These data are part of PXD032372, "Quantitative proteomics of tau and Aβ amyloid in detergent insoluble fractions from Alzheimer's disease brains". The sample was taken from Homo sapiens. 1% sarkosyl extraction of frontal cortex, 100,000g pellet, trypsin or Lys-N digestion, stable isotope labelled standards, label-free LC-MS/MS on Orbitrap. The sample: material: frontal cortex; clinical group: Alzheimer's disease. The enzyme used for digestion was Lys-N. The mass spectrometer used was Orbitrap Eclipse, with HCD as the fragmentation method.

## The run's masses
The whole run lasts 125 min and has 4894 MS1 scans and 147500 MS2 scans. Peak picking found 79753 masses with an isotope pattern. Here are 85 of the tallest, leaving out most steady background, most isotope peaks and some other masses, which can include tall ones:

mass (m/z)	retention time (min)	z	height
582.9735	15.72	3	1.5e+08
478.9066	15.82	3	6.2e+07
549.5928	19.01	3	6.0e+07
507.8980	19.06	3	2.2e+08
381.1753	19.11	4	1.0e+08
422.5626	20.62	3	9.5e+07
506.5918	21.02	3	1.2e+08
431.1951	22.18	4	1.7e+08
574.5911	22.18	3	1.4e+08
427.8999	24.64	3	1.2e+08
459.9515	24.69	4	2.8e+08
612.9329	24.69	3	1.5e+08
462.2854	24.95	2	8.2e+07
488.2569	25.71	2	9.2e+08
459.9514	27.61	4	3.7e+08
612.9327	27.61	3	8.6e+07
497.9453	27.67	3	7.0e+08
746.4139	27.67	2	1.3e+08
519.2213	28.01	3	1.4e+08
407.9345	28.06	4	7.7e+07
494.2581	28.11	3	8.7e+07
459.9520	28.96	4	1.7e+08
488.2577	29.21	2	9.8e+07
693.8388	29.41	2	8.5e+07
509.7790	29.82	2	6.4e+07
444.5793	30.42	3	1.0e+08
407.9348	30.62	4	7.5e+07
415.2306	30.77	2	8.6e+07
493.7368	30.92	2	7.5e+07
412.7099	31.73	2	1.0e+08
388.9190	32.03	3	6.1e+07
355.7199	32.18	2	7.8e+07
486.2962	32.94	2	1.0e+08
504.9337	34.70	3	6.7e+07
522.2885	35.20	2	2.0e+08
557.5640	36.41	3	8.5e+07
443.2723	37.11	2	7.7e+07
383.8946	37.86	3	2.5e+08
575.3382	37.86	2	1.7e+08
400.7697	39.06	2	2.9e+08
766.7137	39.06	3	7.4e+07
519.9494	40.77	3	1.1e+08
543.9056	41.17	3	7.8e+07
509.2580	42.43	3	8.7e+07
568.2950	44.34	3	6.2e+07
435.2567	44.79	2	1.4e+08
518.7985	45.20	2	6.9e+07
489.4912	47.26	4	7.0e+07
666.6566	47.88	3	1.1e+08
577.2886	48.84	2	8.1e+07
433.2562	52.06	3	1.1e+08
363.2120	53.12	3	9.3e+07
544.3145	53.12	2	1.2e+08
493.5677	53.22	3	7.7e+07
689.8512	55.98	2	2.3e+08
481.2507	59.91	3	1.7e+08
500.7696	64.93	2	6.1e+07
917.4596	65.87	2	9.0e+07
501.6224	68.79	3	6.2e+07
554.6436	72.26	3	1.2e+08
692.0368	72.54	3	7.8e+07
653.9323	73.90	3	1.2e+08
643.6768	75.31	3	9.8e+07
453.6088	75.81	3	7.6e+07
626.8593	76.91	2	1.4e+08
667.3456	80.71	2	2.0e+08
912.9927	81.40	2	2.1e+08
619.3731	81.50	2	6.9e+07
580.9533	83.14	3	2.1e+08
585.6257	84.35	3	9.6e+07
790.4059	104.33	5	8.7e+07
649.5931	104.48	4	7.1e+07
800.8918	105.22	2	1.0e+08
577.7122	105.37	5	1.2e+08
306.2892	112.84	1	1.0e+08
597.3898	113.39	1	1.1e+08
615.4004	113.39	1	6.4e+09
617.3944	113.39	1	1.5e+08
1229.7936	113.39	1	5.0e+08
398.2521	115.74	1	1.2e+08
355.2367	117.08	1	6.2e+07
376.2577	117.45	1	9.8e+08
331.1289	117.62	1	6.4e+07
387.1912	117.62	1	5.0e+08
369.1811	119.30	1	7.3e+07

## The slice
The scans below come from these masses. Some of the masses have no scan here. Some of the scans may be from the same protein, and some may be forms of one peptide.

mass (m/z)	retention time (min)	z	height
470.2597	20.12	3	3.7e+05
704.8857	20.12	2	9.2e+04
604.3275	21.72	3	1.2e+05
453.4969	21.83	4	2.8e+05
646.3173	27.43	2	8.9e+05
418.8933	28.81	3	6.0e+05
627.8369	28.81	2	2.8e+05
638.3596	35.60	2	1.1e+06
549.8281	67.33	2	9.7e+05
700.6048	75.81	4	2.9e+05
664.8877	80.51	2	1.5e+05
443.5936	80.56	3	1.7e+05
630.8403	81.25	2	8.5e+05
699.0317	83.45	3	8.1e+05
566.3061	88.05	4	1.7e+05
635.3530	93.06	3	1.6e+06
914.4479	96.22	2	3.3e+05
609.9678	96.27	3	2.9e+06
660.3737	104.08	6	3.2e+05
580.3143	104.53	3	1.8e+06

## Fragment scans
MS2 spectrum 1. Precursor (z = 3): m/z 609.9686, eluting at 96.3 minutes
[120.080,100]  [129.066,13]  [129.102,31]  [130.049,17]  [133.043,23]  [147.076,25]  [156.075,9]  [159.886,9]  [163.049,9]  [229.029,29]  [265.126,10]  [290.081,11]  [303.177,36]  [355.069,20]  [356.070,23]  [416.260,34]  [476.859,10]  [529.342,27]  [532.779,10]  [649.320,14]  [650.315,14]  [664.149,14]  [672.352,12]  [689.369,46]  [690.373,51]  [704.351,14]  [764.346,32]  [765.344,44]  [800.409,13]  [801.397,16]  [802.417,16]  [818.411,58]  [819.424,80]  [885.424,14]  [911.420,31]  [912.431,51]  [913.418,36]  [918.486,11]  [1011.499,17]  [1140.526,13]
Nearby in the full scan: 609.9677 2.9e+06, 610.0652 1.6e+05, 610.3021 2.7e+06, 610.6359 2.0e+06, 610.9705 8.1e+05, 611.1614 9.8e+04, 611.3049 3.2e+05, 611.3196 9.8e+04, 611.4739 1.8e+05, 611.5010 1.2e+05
Peak assignments: 147.076 -> y1 +Q | 303.177 -> y2 +R | 416.260 -> y3 +L | 529.342 -> y4 +L | 689.369 -> y5 +C[Carbamidomethyl] | 818.411 -> y6 +E | 532.779 -> y8(2+) +FV | 649.320 -> b5 | 764.346 -> b6 +D | 911.420 -> b7 +F | 129.066 -> y1-H2O | 130.049 -> y1-NH3 | 672.352 -> y5-NH3 | 800.409 -> y6-H2O | 801.397 -> y6-NH3 | 290.081 -> internal-EC[Carbamidomethyl] | 120.080 -> immonium F | 133.043 -> immonium C(cam)
Match: KIEYDDFVEC[Carbamidomethyl]LLRQ
P(correct): 0.99
Source protein: NADH dehydrogenase [ubiquinone] iron-sulfur protein 5 (NDUFS5, O43920)

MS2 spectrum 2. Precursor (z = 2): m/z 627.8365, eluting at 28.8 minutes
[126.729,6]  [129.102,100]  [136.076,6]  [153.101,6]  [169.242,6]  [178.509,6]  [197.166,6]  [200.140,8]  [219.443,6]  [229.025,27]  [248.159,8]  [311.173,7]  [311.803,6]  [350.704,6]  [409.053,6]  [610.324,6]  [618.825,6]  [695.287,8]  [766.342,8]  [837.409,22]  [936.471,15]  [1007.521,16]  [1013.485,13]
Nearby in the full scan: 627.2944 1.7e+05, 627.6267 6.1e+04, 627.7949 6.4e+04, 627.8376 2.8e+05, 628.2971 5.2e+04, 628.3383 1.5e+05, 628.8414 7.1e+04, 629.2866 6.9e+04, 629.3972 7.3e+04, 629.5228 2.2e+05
Peak assignments: 248.159 -> y2 +KT | 1013.485 -> y10 | 837.409 -> b8 | 936.471 -> b9 +V | 1007.521 -> b10 +A | 618.825 -> p-H2O(2+)
Match: KLGPDDPNVAKT
P(correct): 0.90
Source protein: Kinesin light chain 1 (KLC1, Q07866)

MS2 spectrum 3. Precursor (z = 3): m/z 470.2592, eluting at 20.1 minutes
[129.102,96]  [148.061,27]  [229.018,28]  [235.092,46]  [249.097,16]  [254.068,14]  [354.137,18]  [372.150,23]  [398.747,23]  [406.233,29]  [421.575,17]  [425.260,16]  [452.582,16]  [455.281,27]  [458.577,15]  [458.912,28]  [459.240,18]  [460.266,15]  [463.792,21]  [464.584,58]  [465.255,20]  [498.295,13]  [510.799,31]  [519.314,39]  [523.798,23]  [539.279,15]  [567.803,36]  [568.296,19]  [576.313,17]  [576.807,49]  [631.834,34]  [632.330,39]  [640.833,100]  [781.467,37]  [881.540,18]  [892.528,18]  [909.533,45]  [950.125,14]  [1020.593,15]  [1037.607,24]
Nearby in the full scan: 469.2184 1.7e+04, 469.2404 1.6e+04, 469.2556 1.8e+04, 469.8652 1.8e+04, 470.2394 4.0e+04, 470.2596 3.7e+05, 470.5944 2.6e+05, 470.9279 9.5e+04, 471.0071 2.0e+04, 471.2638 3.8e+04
Peak assignments: 148.061 -> y1 +E | 235.092 -> y2 +S | 372.150 -> y3 +H | 576.807 -> y10(2+) | 640.833 -> y11(2+) +Q | 398.747 -> b7(2+) | 455.281 -> b8(2+) +L | 1037.607 -> b9 +Q | 519.314 -> b9(2+) | 354.137 -> y3-H2O | 567.803 -> y10-H2O(2+) | 568.296 -> y10-NH3(2+) | 631.834 -> y11-H2O(2+) | 632.330 -> y11-NH3(2+) | 892.528 -> b8-NH3 | 1020.593 -> b9-NH3 | 510.799 -> b9-NH3(2+) | 464.584 -> p-NH3(3+)
Match: KQLRAAQLQHSE
P(correct): 0.99
Source protein: Coiled-coil domain-containing protein 6 (CCDC6, Q16204)

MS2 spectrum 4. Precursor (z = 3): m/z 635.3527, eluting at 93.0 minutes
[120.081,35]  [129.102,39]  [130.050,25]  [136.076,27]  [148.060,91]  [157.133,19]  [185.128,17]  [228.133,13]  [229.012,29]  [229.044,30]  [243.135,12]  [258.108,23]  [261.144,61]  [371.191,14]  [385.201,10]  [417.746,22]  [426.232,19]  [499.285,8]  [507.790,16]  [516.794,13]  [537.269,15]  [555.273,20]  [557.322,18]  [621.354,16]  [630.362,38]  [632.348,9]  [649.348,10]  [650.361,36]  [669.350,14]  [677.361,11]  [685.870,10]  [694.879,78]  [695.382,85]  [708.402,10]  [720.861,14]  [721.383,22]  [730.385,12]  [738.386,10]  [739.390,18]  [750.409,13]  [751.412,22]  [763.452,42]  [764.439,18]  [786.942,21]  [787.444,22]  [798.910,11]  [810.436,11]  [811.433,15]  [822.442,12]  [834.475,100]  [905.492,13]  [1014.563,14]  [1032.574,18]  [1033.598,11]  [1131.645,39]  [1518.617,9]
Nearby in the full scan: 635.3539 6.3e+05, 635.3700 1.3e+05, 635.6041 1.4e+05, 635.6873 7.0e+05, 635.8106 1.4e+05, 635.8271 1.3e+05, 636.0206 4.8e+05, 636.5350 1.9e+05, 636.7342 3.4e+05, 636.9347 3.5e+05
Peak assignments: 148.060 -> y1 +E | 261.144 -> y2 +L | 537.269 -> b5 | 650.361 -> b6 +I | 763.452 -> b7 +L | 834.475 -> b8 +A | 417.746 -> b8(2+) | 1032.574 -> b10 +PT | 516.794 -> b10(2+) | 1131.645 -> b11 +V | 630.362 -> b12(2+) +Q | 694.879 -> b13(2+) +E | 751.412 -> b14(2+) +L | 786.942 -> b15(2+) +A | 130.050 -> y1-H2O | 243.135 -> y2-H2O | 385.201 -> y4-H2O | 632.348 -> b6-H2O | 1014.563 -> b10-H2O | 507.790 -> b10-H2O(2+) | 557.322 -> b11-H2O(2+) | 621.354 -> b12-H2O(2+) | 685.870 -> b13-H2O(2+) | 157.133 -> internal-LA-CO | 185.128 -> internal-LA | 228.133 -> internal-VQ | 258.108 -> internal-QE | 371.191 -> internal-QEL | 426.232 -> internal-PTVQ | 555.273 -> internal-PTVQE | 695.382 -> b13(2+) M+1 | 787.444 -> b15(2+) M+1
Match: KGHVDILAPTVQELAALE
P(correct): 0.99
Source protein: ATP-dependent RNA helicase DDX1 (DDX1, Q92499)

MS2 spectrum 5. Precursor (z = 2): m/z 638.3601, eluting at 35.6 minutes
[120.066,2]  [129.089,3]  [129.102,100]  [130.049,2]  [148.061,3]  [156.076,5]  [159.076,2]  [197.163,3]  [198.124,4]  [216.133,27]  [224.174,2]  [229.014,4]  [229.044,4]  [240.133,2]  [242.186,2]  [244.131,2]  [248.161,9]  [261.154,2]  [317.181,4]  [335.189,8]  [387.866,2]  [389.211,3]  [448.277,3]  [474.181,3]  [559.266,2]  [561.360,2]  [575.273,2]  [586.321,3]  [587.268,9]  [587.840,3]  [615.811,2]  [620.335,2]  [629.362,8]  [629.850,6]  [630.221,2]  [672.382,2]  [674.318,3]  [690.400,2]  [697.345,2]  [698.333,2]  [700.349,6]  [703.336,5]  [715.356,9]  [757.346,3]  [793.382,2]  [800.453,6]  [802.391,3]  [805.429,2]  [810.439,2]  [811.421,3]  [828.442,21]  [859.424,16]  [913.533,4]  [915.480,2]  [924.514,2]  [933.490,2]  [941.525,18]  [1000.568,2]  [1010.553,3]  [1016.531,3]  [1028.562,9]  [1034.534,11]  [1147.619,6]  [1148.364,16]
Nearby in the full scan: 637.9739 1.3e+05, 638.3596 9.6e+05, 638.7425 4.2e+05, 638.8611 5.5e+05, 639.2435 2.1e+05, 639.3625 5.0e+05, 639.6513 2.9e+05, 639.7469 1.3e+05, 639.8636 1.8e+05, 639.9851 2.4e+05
Peak assignments: 120.066 -> y1 +T | 248.161 -> y2 +K | 335.189 -> y3 +S | 448.277 -> y4 +I | 561.360 -> y5 +I | 690.400 -> y6 +E | 805.429 -> y7 +D | 933.490 -> y8 +Q | 1034.534 -> y9 +T | 1147.619 -> y10 +L | 242.186 -> b2 +KL | 586.321 -> b5 +TQD | 715.356 -> b6 +E | 828.442 -> b7 +I | 941.525 -> b8 +I | 1028.562 -> b9 +S | 317.181 -> y3-H2O | 915.480 -> y8-H2O | 1016.531 -> y9-H2O | 224.174 -> b2-H2O | 697.345 -> b6-H2O | 698.333 -> b6-NH3 | 810.439 -> b7-H2O | 811.421 -> b7-NH3 | 924.514 -> b8-NH3 | 1010.553 -> b9-H2O | 800.453 -> a7 | 913.533 -> a8 | 1000.568 -> a9 | 629.362 -> p-H2O(2+) | 629.850 -> p-NH3(2+) | 474.181 -> internal-TQDE
Match: KLTQDEIISKT
P(correct): 0.99
Source protein: Kinesin light chain 1 (KLC1, Q07866)

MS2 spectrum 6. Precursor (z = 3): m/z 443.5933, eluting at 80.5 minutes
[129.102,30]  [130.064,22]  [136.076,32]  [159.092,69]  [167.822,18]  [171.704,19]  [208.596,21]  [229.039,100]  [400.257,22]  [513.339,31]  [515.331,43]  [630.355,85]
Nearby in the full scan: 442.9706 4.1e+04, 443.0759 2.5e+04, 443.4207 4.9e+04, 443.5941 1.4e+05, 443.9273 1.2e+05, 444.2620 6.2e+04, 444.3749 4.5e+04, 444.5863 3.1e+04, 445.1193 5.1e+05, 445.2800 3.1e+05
Peak assignments: 515.331 -> y4 | 630.355 -> y5 +D | 400.257 -> b4 | 513.339 -> b5 +L | 159.092 -> immonium W
Match: KTVALWDLRNL
P(correct): 0.90
Source protein: Histone-binding protein RBBP4 (RBBP4, Q09028) (or a close relative)

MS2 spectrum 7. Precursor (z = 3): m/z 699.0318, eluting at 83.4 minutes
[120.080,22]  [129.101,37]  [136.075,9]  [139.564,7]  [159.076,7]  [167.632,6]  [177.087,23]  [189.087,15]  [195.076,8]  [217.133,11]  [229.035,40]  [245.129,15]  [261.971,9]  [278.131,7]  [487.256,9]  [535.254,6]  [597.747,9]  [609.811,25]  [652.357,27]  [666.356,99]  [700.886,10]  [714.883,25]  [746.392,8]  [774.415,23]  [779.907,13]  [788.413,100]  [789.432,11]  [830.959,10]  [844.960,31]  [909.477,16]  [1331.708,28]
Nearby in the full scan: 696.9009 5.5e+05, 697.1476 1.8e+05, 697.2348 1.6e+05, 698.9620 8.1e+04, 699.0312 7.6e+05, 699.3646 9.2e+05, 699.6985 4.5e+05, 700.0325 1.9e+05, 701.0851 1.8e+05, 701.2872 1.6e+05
Peak assignments: 177.087 -> y2 +SA | 278.131 -> y3 +T | 609.811 -> b11(2+) | 1331.708 -> b12 +I | 666.356 -> b12(2+) | 714.883 -> b13(2+) +P | 788.413 -> b14(2+) +F | 844.960 -> b15(2+) +I | 909.477 -> b16(2+) +E | 159.076 -> y2-H2O | 120.080 -> b2-H2O(2+) | 779.907 -> b14-NH3(2+) | 189.087 -> internal-TS | 217.133 -> internal-PF-CO | 245.129 -> internal-PF | 487.256 -> internal-PFIE | 136.075 -> immonium Y
Match: KQAQDLARSYGIPFIETSA
P(correct): 0.90
Source protein: Isoform 2B of GTPase KRas (KRAS, P01116-2) (or a close relative)

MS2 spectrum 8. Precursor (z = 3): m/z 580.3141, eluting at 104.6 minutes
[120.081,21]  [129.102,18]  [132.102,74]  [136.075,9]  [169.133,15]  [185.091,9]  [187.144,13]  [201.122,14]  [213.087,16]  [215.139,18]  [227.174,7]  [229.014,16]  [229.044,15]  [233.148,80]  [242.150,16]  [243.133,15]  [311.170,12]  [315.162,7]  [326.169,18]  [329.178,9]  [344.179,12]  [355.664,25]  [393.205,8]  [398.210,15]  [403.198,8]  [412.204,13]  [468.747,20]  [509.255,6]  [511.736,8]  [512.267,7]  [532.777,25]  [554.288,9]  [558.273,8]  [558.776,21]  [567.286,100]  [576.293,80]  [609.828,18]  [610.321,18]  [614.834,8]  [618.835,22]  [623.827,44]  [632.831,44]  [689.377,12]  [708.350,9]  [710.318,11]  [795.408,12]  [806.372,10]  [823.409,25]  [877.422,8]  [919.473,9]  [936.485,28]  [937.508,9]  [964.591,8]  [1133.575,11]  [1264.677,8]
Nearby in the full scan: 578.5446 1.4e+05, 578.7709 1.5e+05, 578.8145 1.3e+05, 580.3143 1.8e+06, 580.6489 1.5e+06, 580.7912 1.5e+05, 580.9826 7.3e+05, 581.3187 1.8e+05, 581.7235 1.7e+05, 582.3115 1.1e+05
Peak assignments: 132.102 -> y1 +L | 233.148 -> y2 +T | 710.318 -> b6 | 355.664 -> b6(2+) | 823.409 -> b7 +I | 412.204 -> b7(2+) | 936.485 -> b8 +L | 468.747 -> b8(2+) | 532.777 -> b9(2+) +Q | 576.293 -> b10(2+) +S | 1264.677 -> b11 +L | 632.831 -> b11(2+) | 689.377 -> b12(2+) +L | 215.139 -> y2-H2O | 344.179 -> y3-H2O | 806.372 -> b7-NH3 | 403.198 -> b7-H2O(2+) | 919.473 -> b8-NH3 | 1133.575 -> b10-H2O | 567.286 -> b10-H2O(2+) | 623.827 -> b11-H2O(2+) | 795.408 -> b14-H2O(2+) | 201.122 -> internal-SI | 227.174 -> internal-IL | 242.150 -> internal-LQ | 243.133 -> internal-LE | 311.170 -> internal-LQS-H2O | 329.178 -> internal-LQS
Match: KNEHNSILQSLLETL
P(correct): 0.99
Source protein: Kinesin light chain 1 (KLC1, Q07866)

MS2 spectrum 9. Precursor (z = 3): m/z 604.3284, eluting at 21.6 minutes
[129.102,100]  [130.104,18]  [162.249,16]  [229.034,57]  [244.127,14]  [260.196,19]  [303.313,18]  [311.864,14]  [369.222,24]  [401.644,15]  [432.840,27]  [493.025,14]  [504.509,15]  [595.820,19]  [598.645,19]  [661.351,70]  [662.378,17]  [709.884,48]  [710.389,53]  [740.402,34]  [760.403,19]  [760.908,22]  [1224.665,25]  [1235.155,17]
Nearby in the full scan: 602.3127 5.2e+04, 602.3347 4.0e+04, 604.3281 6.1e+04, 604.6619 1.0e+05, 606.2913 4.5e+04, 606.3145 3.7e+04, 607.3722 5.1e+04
Peak assignments: 369.222 -> y3 +PRP | 740.402 -> y7 | 1224.665 -> y11 | 661.351 -> y12(2+) +P | 709.884 -> y13(2+) +P | 760.403 -> y14(2+) +T | 598.645 -> p-NH3(3+) | 710.389 -> y13(2+) M+1 | 760.908 -> y14(2+) M+1
Match: KYTPPPHHIGKGEPRP
P(correct): 0.90
Source protein: NADH dehydrogenase [ubiquinone] iron-sulfur protein 5 (NDUFS5, O43920)

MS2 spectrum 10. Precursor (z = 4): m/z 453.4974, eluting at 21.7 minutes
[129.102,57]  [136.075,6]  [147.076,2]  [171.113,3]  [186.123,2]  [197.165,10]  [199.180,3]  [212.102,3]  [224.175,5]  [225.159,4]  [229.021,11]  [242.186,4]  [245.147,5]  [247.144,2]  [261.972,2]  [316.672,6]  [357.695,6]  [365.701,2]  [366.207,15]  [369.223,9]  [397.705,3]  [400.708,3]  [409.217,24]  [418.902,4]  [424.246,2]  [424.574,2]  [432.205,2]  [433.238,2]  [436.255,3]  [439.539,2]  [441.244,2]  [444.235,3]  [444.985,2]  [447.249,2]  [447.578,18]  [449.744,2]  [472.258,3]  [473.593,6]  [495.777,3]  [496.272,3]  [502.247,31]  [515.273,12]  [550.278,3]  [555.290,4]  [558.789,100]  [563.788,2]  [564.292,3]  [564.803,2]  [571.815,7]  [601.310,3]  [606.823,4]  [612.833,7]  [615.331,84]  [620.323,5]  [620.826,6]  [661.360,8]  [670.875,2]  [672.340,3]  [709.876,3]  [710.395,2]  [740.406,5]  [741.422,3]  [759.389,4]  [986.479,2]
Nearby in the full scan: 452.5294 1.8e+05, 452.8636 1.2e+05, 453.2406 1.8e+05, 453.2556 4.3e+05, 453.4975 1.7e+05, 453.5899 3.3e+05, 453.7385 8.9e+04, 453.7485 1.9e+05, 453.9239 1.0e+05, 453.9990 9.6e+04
Same neutral mass as scan 9, at another charge and at about the same time. The peaks in common include scan 9's y3, y7, y12(2+) and y13(2+).
Peak assignments: 369.223 -> y3 +PRP | 555.290 -> y5 +GE | 740.406 -> y7 +GK | 495.777 -> y9(2+) +HI | 612.833 -> y11(2+) +PH | 661.360 -> y12(2+) +P | 441.244 -> y12(3+) | 709.876 -> y13(2+) +P | 473.593 -> y13(3+) | 564.803 -> b10(2+) | 472.258 -> b4-H2O | 136.075 -> immonium Y
Match: KYTPPPHHIGKGEPRP
P(correct): 0.90
Source protein: NADH dehydrogenase [ubiquinone] iron-sulfur protein 5 (NDUFS5, O43920)

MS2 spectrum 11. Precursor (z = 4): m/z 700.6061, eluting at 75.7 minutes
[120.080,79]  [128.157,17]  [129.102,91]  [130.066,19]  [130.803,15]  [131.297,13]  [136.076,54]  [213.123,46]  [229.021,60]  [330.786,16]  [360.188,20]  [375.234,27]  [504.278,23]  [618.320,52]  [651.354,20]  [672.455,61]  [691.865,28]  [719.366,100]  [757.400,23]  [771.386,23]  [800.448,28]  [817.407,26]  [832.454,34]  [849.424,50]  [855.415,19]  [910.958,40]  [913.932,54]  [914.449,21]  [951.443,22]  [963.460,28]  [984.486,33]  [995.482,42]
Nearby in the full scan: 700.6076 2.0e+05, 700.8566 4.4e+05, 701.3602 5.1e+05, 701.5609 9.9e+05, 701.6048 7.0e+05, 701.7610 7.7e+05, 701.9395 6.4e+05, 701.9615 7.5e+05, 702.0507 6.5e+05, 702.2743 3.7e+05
Peak assignments: 375.234 -> y3 +LSR | 504.278 -> y4 +E | 618.320 -> y5 +N | 719.366 -> y6 +T | 360.188 -> y6(2+) | 832.454 -> y7 +L | 800.448 -> b7 | 910.958 -> b15(2+) | 984.486 -> b16(2+) +F | 120.080 -> immonium F | 136.076 -> immonium Y
Match: KEKETLAVNYEKEEEFLTNELSR
P(correct): 0.90
Source protein: Coiled-coil domain-containing protein 6 (CCDC6, Q16204)

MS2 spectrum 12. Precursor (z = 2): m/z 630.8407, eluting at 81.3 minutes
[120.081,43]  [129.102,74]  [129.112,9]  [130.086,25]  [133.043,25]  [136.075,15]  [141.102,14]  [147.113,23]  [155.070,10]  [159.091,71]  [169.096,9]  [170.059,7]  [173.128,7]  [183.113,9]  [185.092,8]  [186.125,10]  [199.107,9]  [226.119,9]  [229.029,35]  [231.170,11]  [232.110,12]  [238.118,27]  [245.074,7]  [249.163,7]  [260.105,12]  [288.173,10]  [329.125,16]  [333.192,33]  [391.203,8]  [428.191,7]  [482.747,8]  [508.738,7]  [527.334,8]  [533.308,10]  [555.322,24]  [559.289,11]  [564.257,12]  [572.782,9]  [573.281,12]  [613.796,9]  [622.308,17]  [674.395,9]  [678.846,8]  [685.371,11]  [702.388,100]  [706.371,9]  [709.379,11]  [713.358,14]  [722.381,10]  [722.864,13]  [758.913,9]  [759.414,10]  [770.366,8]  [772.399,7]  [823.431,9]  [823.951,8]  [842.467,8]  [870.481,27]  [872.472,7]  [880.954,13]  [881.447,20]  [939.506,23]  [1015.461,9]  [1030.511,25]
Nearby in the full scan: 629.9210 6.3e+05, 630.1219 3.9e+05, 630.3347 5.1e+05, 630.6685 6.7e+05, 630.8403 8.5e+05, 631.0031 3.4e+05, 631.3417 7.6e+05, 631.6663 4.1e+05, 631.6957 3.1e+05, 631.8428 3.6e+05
Peak assignments: 231.170 -> y2 +VL | 391.203 -> y3 +C[Carbamidomethyl] | 559.289 -> y5 +PA | 555.322 -> b5 | 702.388 -> b6 +F | 870.481 -> b8 +PA | 1030.511 -> b9 +C[Carbamidomethyl] | 226.119 -> b2-NH3 | 685.371 -> b6-NH3 | 674.395 -> a6 | 329.125 -> internal-PAC[Carbamidomethyl] | 120.081 -> immonium F | 133.043 -> immonium C(cam)
Match: KNQALFPAC[Carbamidomethyl]VL
P(correct): 0.90
Source protein: ATP-dependent RNA helicase DDX1 (DDX1, Q92499)

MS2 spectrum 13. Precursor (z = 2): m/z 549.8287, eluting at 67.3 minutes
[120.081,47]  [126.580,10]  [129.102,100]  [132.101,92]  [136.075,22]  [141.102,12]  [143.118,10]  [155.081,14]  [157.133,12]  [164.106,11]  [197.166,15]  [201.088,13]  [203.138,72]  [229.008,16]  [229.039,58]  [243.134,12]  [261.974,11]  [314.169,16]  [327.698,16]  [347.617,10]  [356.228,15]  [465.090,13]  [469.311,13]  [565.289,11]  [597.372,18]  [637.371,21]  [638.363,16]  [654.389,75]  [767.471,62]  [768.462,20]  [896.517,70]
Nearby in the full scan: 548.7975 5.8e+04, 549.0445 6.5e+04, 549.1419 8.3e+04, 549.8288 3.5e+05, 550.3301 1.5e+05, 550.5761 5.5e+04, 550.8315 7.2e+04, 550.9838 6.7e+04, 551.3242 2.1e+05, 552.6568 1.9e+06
Peak assignments: 132.101 -> y1 +L | 203.138 -> y2 +A | 356.228 -> b3 +KQV | 469.311 -> b4 +I | 597.372 -> b5 +Q | 654.389 -> b6 +G | 327.698 -> b6(2+) | 767.471 -> b7 +L | 896.517 -> b8 +E | 314.169 -> y3-H2O | 637.371 -> b6-NH3 | 201.088 -> internal-EA | 243.134 -> internal-LE
Match: KQVIQGLEAL
P(correct): 0.99
Source protein: Kinesin light chain 1 (KLC1, Q07866)

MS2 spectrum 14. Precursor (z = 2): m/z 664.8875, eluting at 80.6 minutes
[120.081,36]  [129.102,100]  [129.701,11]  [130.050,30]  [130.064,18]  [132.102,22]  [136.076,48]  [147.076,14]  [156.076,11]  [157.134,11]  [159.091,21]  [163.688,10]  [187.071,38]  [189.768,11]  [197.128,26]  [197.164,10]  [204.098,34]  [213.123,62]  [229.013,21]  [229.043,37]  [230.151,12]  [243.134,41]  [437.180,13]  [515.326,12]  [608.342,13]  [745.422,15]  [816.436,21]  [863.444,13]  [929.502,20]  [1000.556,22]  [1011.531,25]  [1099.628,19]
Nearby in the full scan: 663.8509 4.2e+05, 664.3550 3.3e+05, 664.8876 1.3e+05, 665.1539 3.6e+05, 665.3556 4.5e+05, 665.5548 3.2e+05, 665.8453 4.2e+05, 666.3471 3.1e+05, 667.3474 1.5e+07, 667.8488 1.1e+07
Peak assignments: 132.102 -> y1 +L | 515.326 -> y4 +LRN | 816.436 -> y6 +WD | 929.502 -> y7 +L | 1000.556 -> y8 +A | 1099.628 -> y9 +V | 230.151 -> b2 +KT | 213.123 -> b2-NH3 | 159.091 -> immonium W
Match: KTVALWDLRNL
P(correct): 0.99
Source protein: Histone-binding protein RBBP4 (RBBP4, Q09028) (or a close relative)

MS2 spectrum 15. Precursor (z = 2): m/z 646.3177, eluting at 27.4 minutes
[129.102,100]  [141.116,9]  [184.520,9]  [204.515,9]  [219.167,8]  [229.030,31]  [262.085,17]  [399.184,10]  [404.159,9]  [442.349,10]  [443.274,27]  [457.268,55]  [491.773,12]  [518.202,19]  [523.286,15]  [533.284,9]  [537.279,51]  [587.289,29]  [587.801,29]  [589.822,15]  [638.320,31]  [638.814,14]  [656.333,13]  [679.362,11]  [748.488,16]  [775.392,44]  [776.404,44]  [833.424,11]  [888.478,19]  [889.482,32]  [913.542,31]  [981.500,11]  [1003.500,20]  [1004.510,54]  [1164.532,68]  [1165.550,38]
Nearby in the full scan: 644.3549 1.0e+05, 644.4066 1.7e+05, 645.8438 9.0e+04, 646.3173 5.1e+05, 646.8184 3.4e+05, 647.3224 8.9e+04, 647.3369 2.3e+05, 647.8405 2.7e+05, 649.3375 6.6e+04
Peak assignments: 775.392 -> y7 | 888.478 -> y8 +L | 1003.500 -> y9 +D | 404.159 -> b3 +KC[Carbamidomethyl]D
Match: KC[Carbamidomethyl]DLPSRTVDT
P(correct): 0.90
Source protein: Isoform 2B of GTPase KRas (KRAS, P01116-2) (or a close relative)

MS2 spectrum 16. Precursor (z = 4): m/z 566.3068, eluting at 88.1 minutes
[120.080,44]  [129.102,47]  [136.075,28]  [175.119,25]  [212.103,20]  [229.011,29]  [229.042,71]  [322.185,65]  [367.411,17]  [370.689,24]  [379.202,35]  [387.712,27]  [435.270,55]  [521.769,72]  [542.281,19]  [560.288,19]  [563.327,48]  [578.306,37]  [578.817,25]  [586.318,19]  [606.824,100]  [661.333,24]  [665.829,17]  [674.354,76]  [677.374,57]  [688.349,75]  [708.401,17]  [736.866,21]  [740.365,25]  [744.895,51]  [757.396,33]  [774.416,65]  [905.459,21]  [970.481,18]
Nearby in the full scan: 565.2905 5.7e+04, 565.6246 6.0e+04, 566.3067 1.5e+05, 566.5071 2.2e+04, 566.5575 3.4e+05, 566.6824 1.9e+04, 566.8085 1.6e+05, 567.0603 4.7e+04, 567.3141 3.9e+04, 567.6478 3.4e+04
Peak assignments: 175.119 -> y1 +R | 322.185 -> y2 +F | 435.270 -> y3 +L | 563.327 -> y4 +Q | 677.374 -> y5 +N | 774.416 -> y6 +P | 387.712 -> y6(2+) | 905.459 -> b8 | 521.769 -> b9(2+) +H | 578.306 -> b10(2+) +L | 606.824 -> b11(2+) +G | 688.349 -> b12(2+) +Y | 744.895 -> b13(2+) +L | 757.396 -> y6-NH3 | 379.202 -> y6-NH3(2+) | 212.103 -> internal-PN | 120.080 -> immonium F | 136.075 -> immonium Y
Match: KEAQTSFLHLGYLPNQLFR
P(correct): 0.99
Source protein: ATP-dependent RNA helicase DDX1 (DDX1, Q92499)

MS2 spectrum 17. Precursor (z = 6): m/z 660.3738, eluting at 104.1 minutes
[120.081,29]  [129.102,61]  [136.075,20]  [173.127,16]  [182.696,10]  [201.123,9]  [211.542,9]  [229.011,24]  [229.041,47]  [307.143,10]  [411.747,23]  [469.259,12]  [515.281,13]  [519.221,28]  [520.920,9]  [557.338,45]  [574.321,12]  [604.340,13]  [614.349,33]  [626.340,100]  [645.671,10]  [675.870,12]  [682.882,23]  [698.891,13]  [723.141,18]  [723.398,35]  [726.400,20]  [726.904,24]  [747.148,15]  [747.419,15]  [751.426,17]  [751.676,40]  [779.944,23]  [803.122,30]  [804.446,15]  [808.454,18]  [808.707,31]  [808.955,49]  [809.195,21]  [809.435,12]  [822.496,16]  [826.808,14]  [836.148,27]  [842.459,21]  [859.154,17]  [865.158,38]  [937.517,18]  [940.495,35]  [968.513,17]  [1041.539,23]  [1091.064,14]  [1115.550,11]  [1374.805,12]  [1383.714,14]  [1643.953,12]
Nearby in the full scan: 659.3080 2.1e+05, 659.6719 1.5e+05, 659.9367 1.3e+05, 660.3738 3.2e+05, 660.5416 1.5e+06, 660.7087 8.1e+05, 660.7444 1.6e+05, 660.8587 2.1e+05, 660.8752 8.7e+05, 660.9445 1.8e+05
Peak assignments: 557.338 -> y5 | 822.496 -> y7 +HK | 411.747 -> y7(2+) | 937.517 -> y8 +N[Deamidated] | 469.259 -> y8(2+) | 626.340 -> y11(2+) +SQV | 682.882 -> y12(2+) +I | 726.400 -> y13(2+) +S | 804.446 -> y15(2+) +GV | 515.281 -> b5 | 614.349 -> b6 +V | 842.459 -> b8 +LD | 803.122 -> b22(3+) | 836.148 -> b23(3+) +V | 865.158 -> b24(3+) +S | 726.904 -> y13(2+) M+1
Match: KVTGEVLDILTRLPESVERLTGVSISQVN[Deamidated]HKPLRTA
P(correct): 0.90
Source protein: Flotillin-1 (FLOT1, O75955)

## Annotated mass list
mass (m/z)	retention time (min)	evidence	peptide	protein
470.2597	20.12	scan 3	KQLRAAQLQHSE	CCDC6
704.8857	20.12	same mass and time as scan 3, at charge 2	KQLRAAQLQHSE	CCDC6
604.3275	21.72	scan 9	KYTPPPHHIGKGEPRP	NDUFS5
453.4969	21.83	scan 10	KYTPPPHHIGKGEPRP	NDUFS5
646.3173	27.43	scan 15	KC[Carbamidomethyl]DLPSRTVDT	KRAS (or a close relative)
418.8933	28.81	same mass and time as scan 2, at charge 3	KLGPDDPNVAKT	KLC1
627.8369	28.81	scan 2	KLGPDDPNVAKT	KLC1
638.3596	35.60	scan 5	KLTQDEIISKT	KLC1
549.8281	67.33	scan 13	KQVIQGLEAL	KLC1
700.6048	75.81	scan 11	KEKETLAVNYEKEEEFLTNELSR	CCDC6
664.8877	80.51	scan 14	KTVALWDLRNL	RBBP4 (or a close relative)
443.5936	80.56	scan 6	KTVALWDLRNL	RBBP4 (or a close relative)
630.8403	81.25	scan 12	KNQALFPAC[Carbamidomethyl]VL	DDX1
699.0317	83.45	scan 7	KQAQDLARSYGIPFIETSA	KRAS (or a close relative)
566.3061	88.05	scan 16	KEAQTSFLHLGYLPNQLFR	DDX1
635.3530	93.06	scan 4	KGHVDILAPTVQELAALE	DDX1
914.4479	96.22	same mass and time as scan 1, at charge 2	KIEYDDFVEC[Carbamidomethyl]LLRQ	NDUFS5
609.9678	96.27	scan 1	KIEYDDFVEC[Carbamidomethyl]LLRQ	NDUFS5
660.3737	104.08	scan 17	KVTGEVLDILTRLPESVERLTGVSISQVN[Deamidated]HKPLRTA	FLOT1
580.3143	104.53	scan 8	KNEHNSILQSLLETL	KLC1

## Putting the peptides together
- Scans 1, 9 and 10: 2 peptides of NADH dehydrogenase [ubiquinone] iron-sulfur protein 5 (NDUFS5, O43920). These scans cover residues 57-70 and 91-106 of its 106 residues.
- Scans 2, 5, 8 and 13: 4 peptides of Kinesin light chain 1 (KLC1, Q07866). These scans cover residues 18-53 and 372-383 of its 573 residues.
- Scans 3 and 11: 2 peptides of Coiled-coil domain-containing protein 6 (CCDC6, Q16204). These scans cover residues 125-147 and 274-285 of its 474 residues.
- Scans 4, 12 and 16: 3 peptides of ATP-dependent RNA helicase DDX1 (DDX1, Q92499). These scans cover residues 223-233 and 702-738 of its 740 residues.
- Scans 7 and 15: 2 peptides of Isoform 2B of GTPase KRas (KRAS, P01116-2). These scans cover residues 117-146 of its 188 residues. Each could also come from a close relative.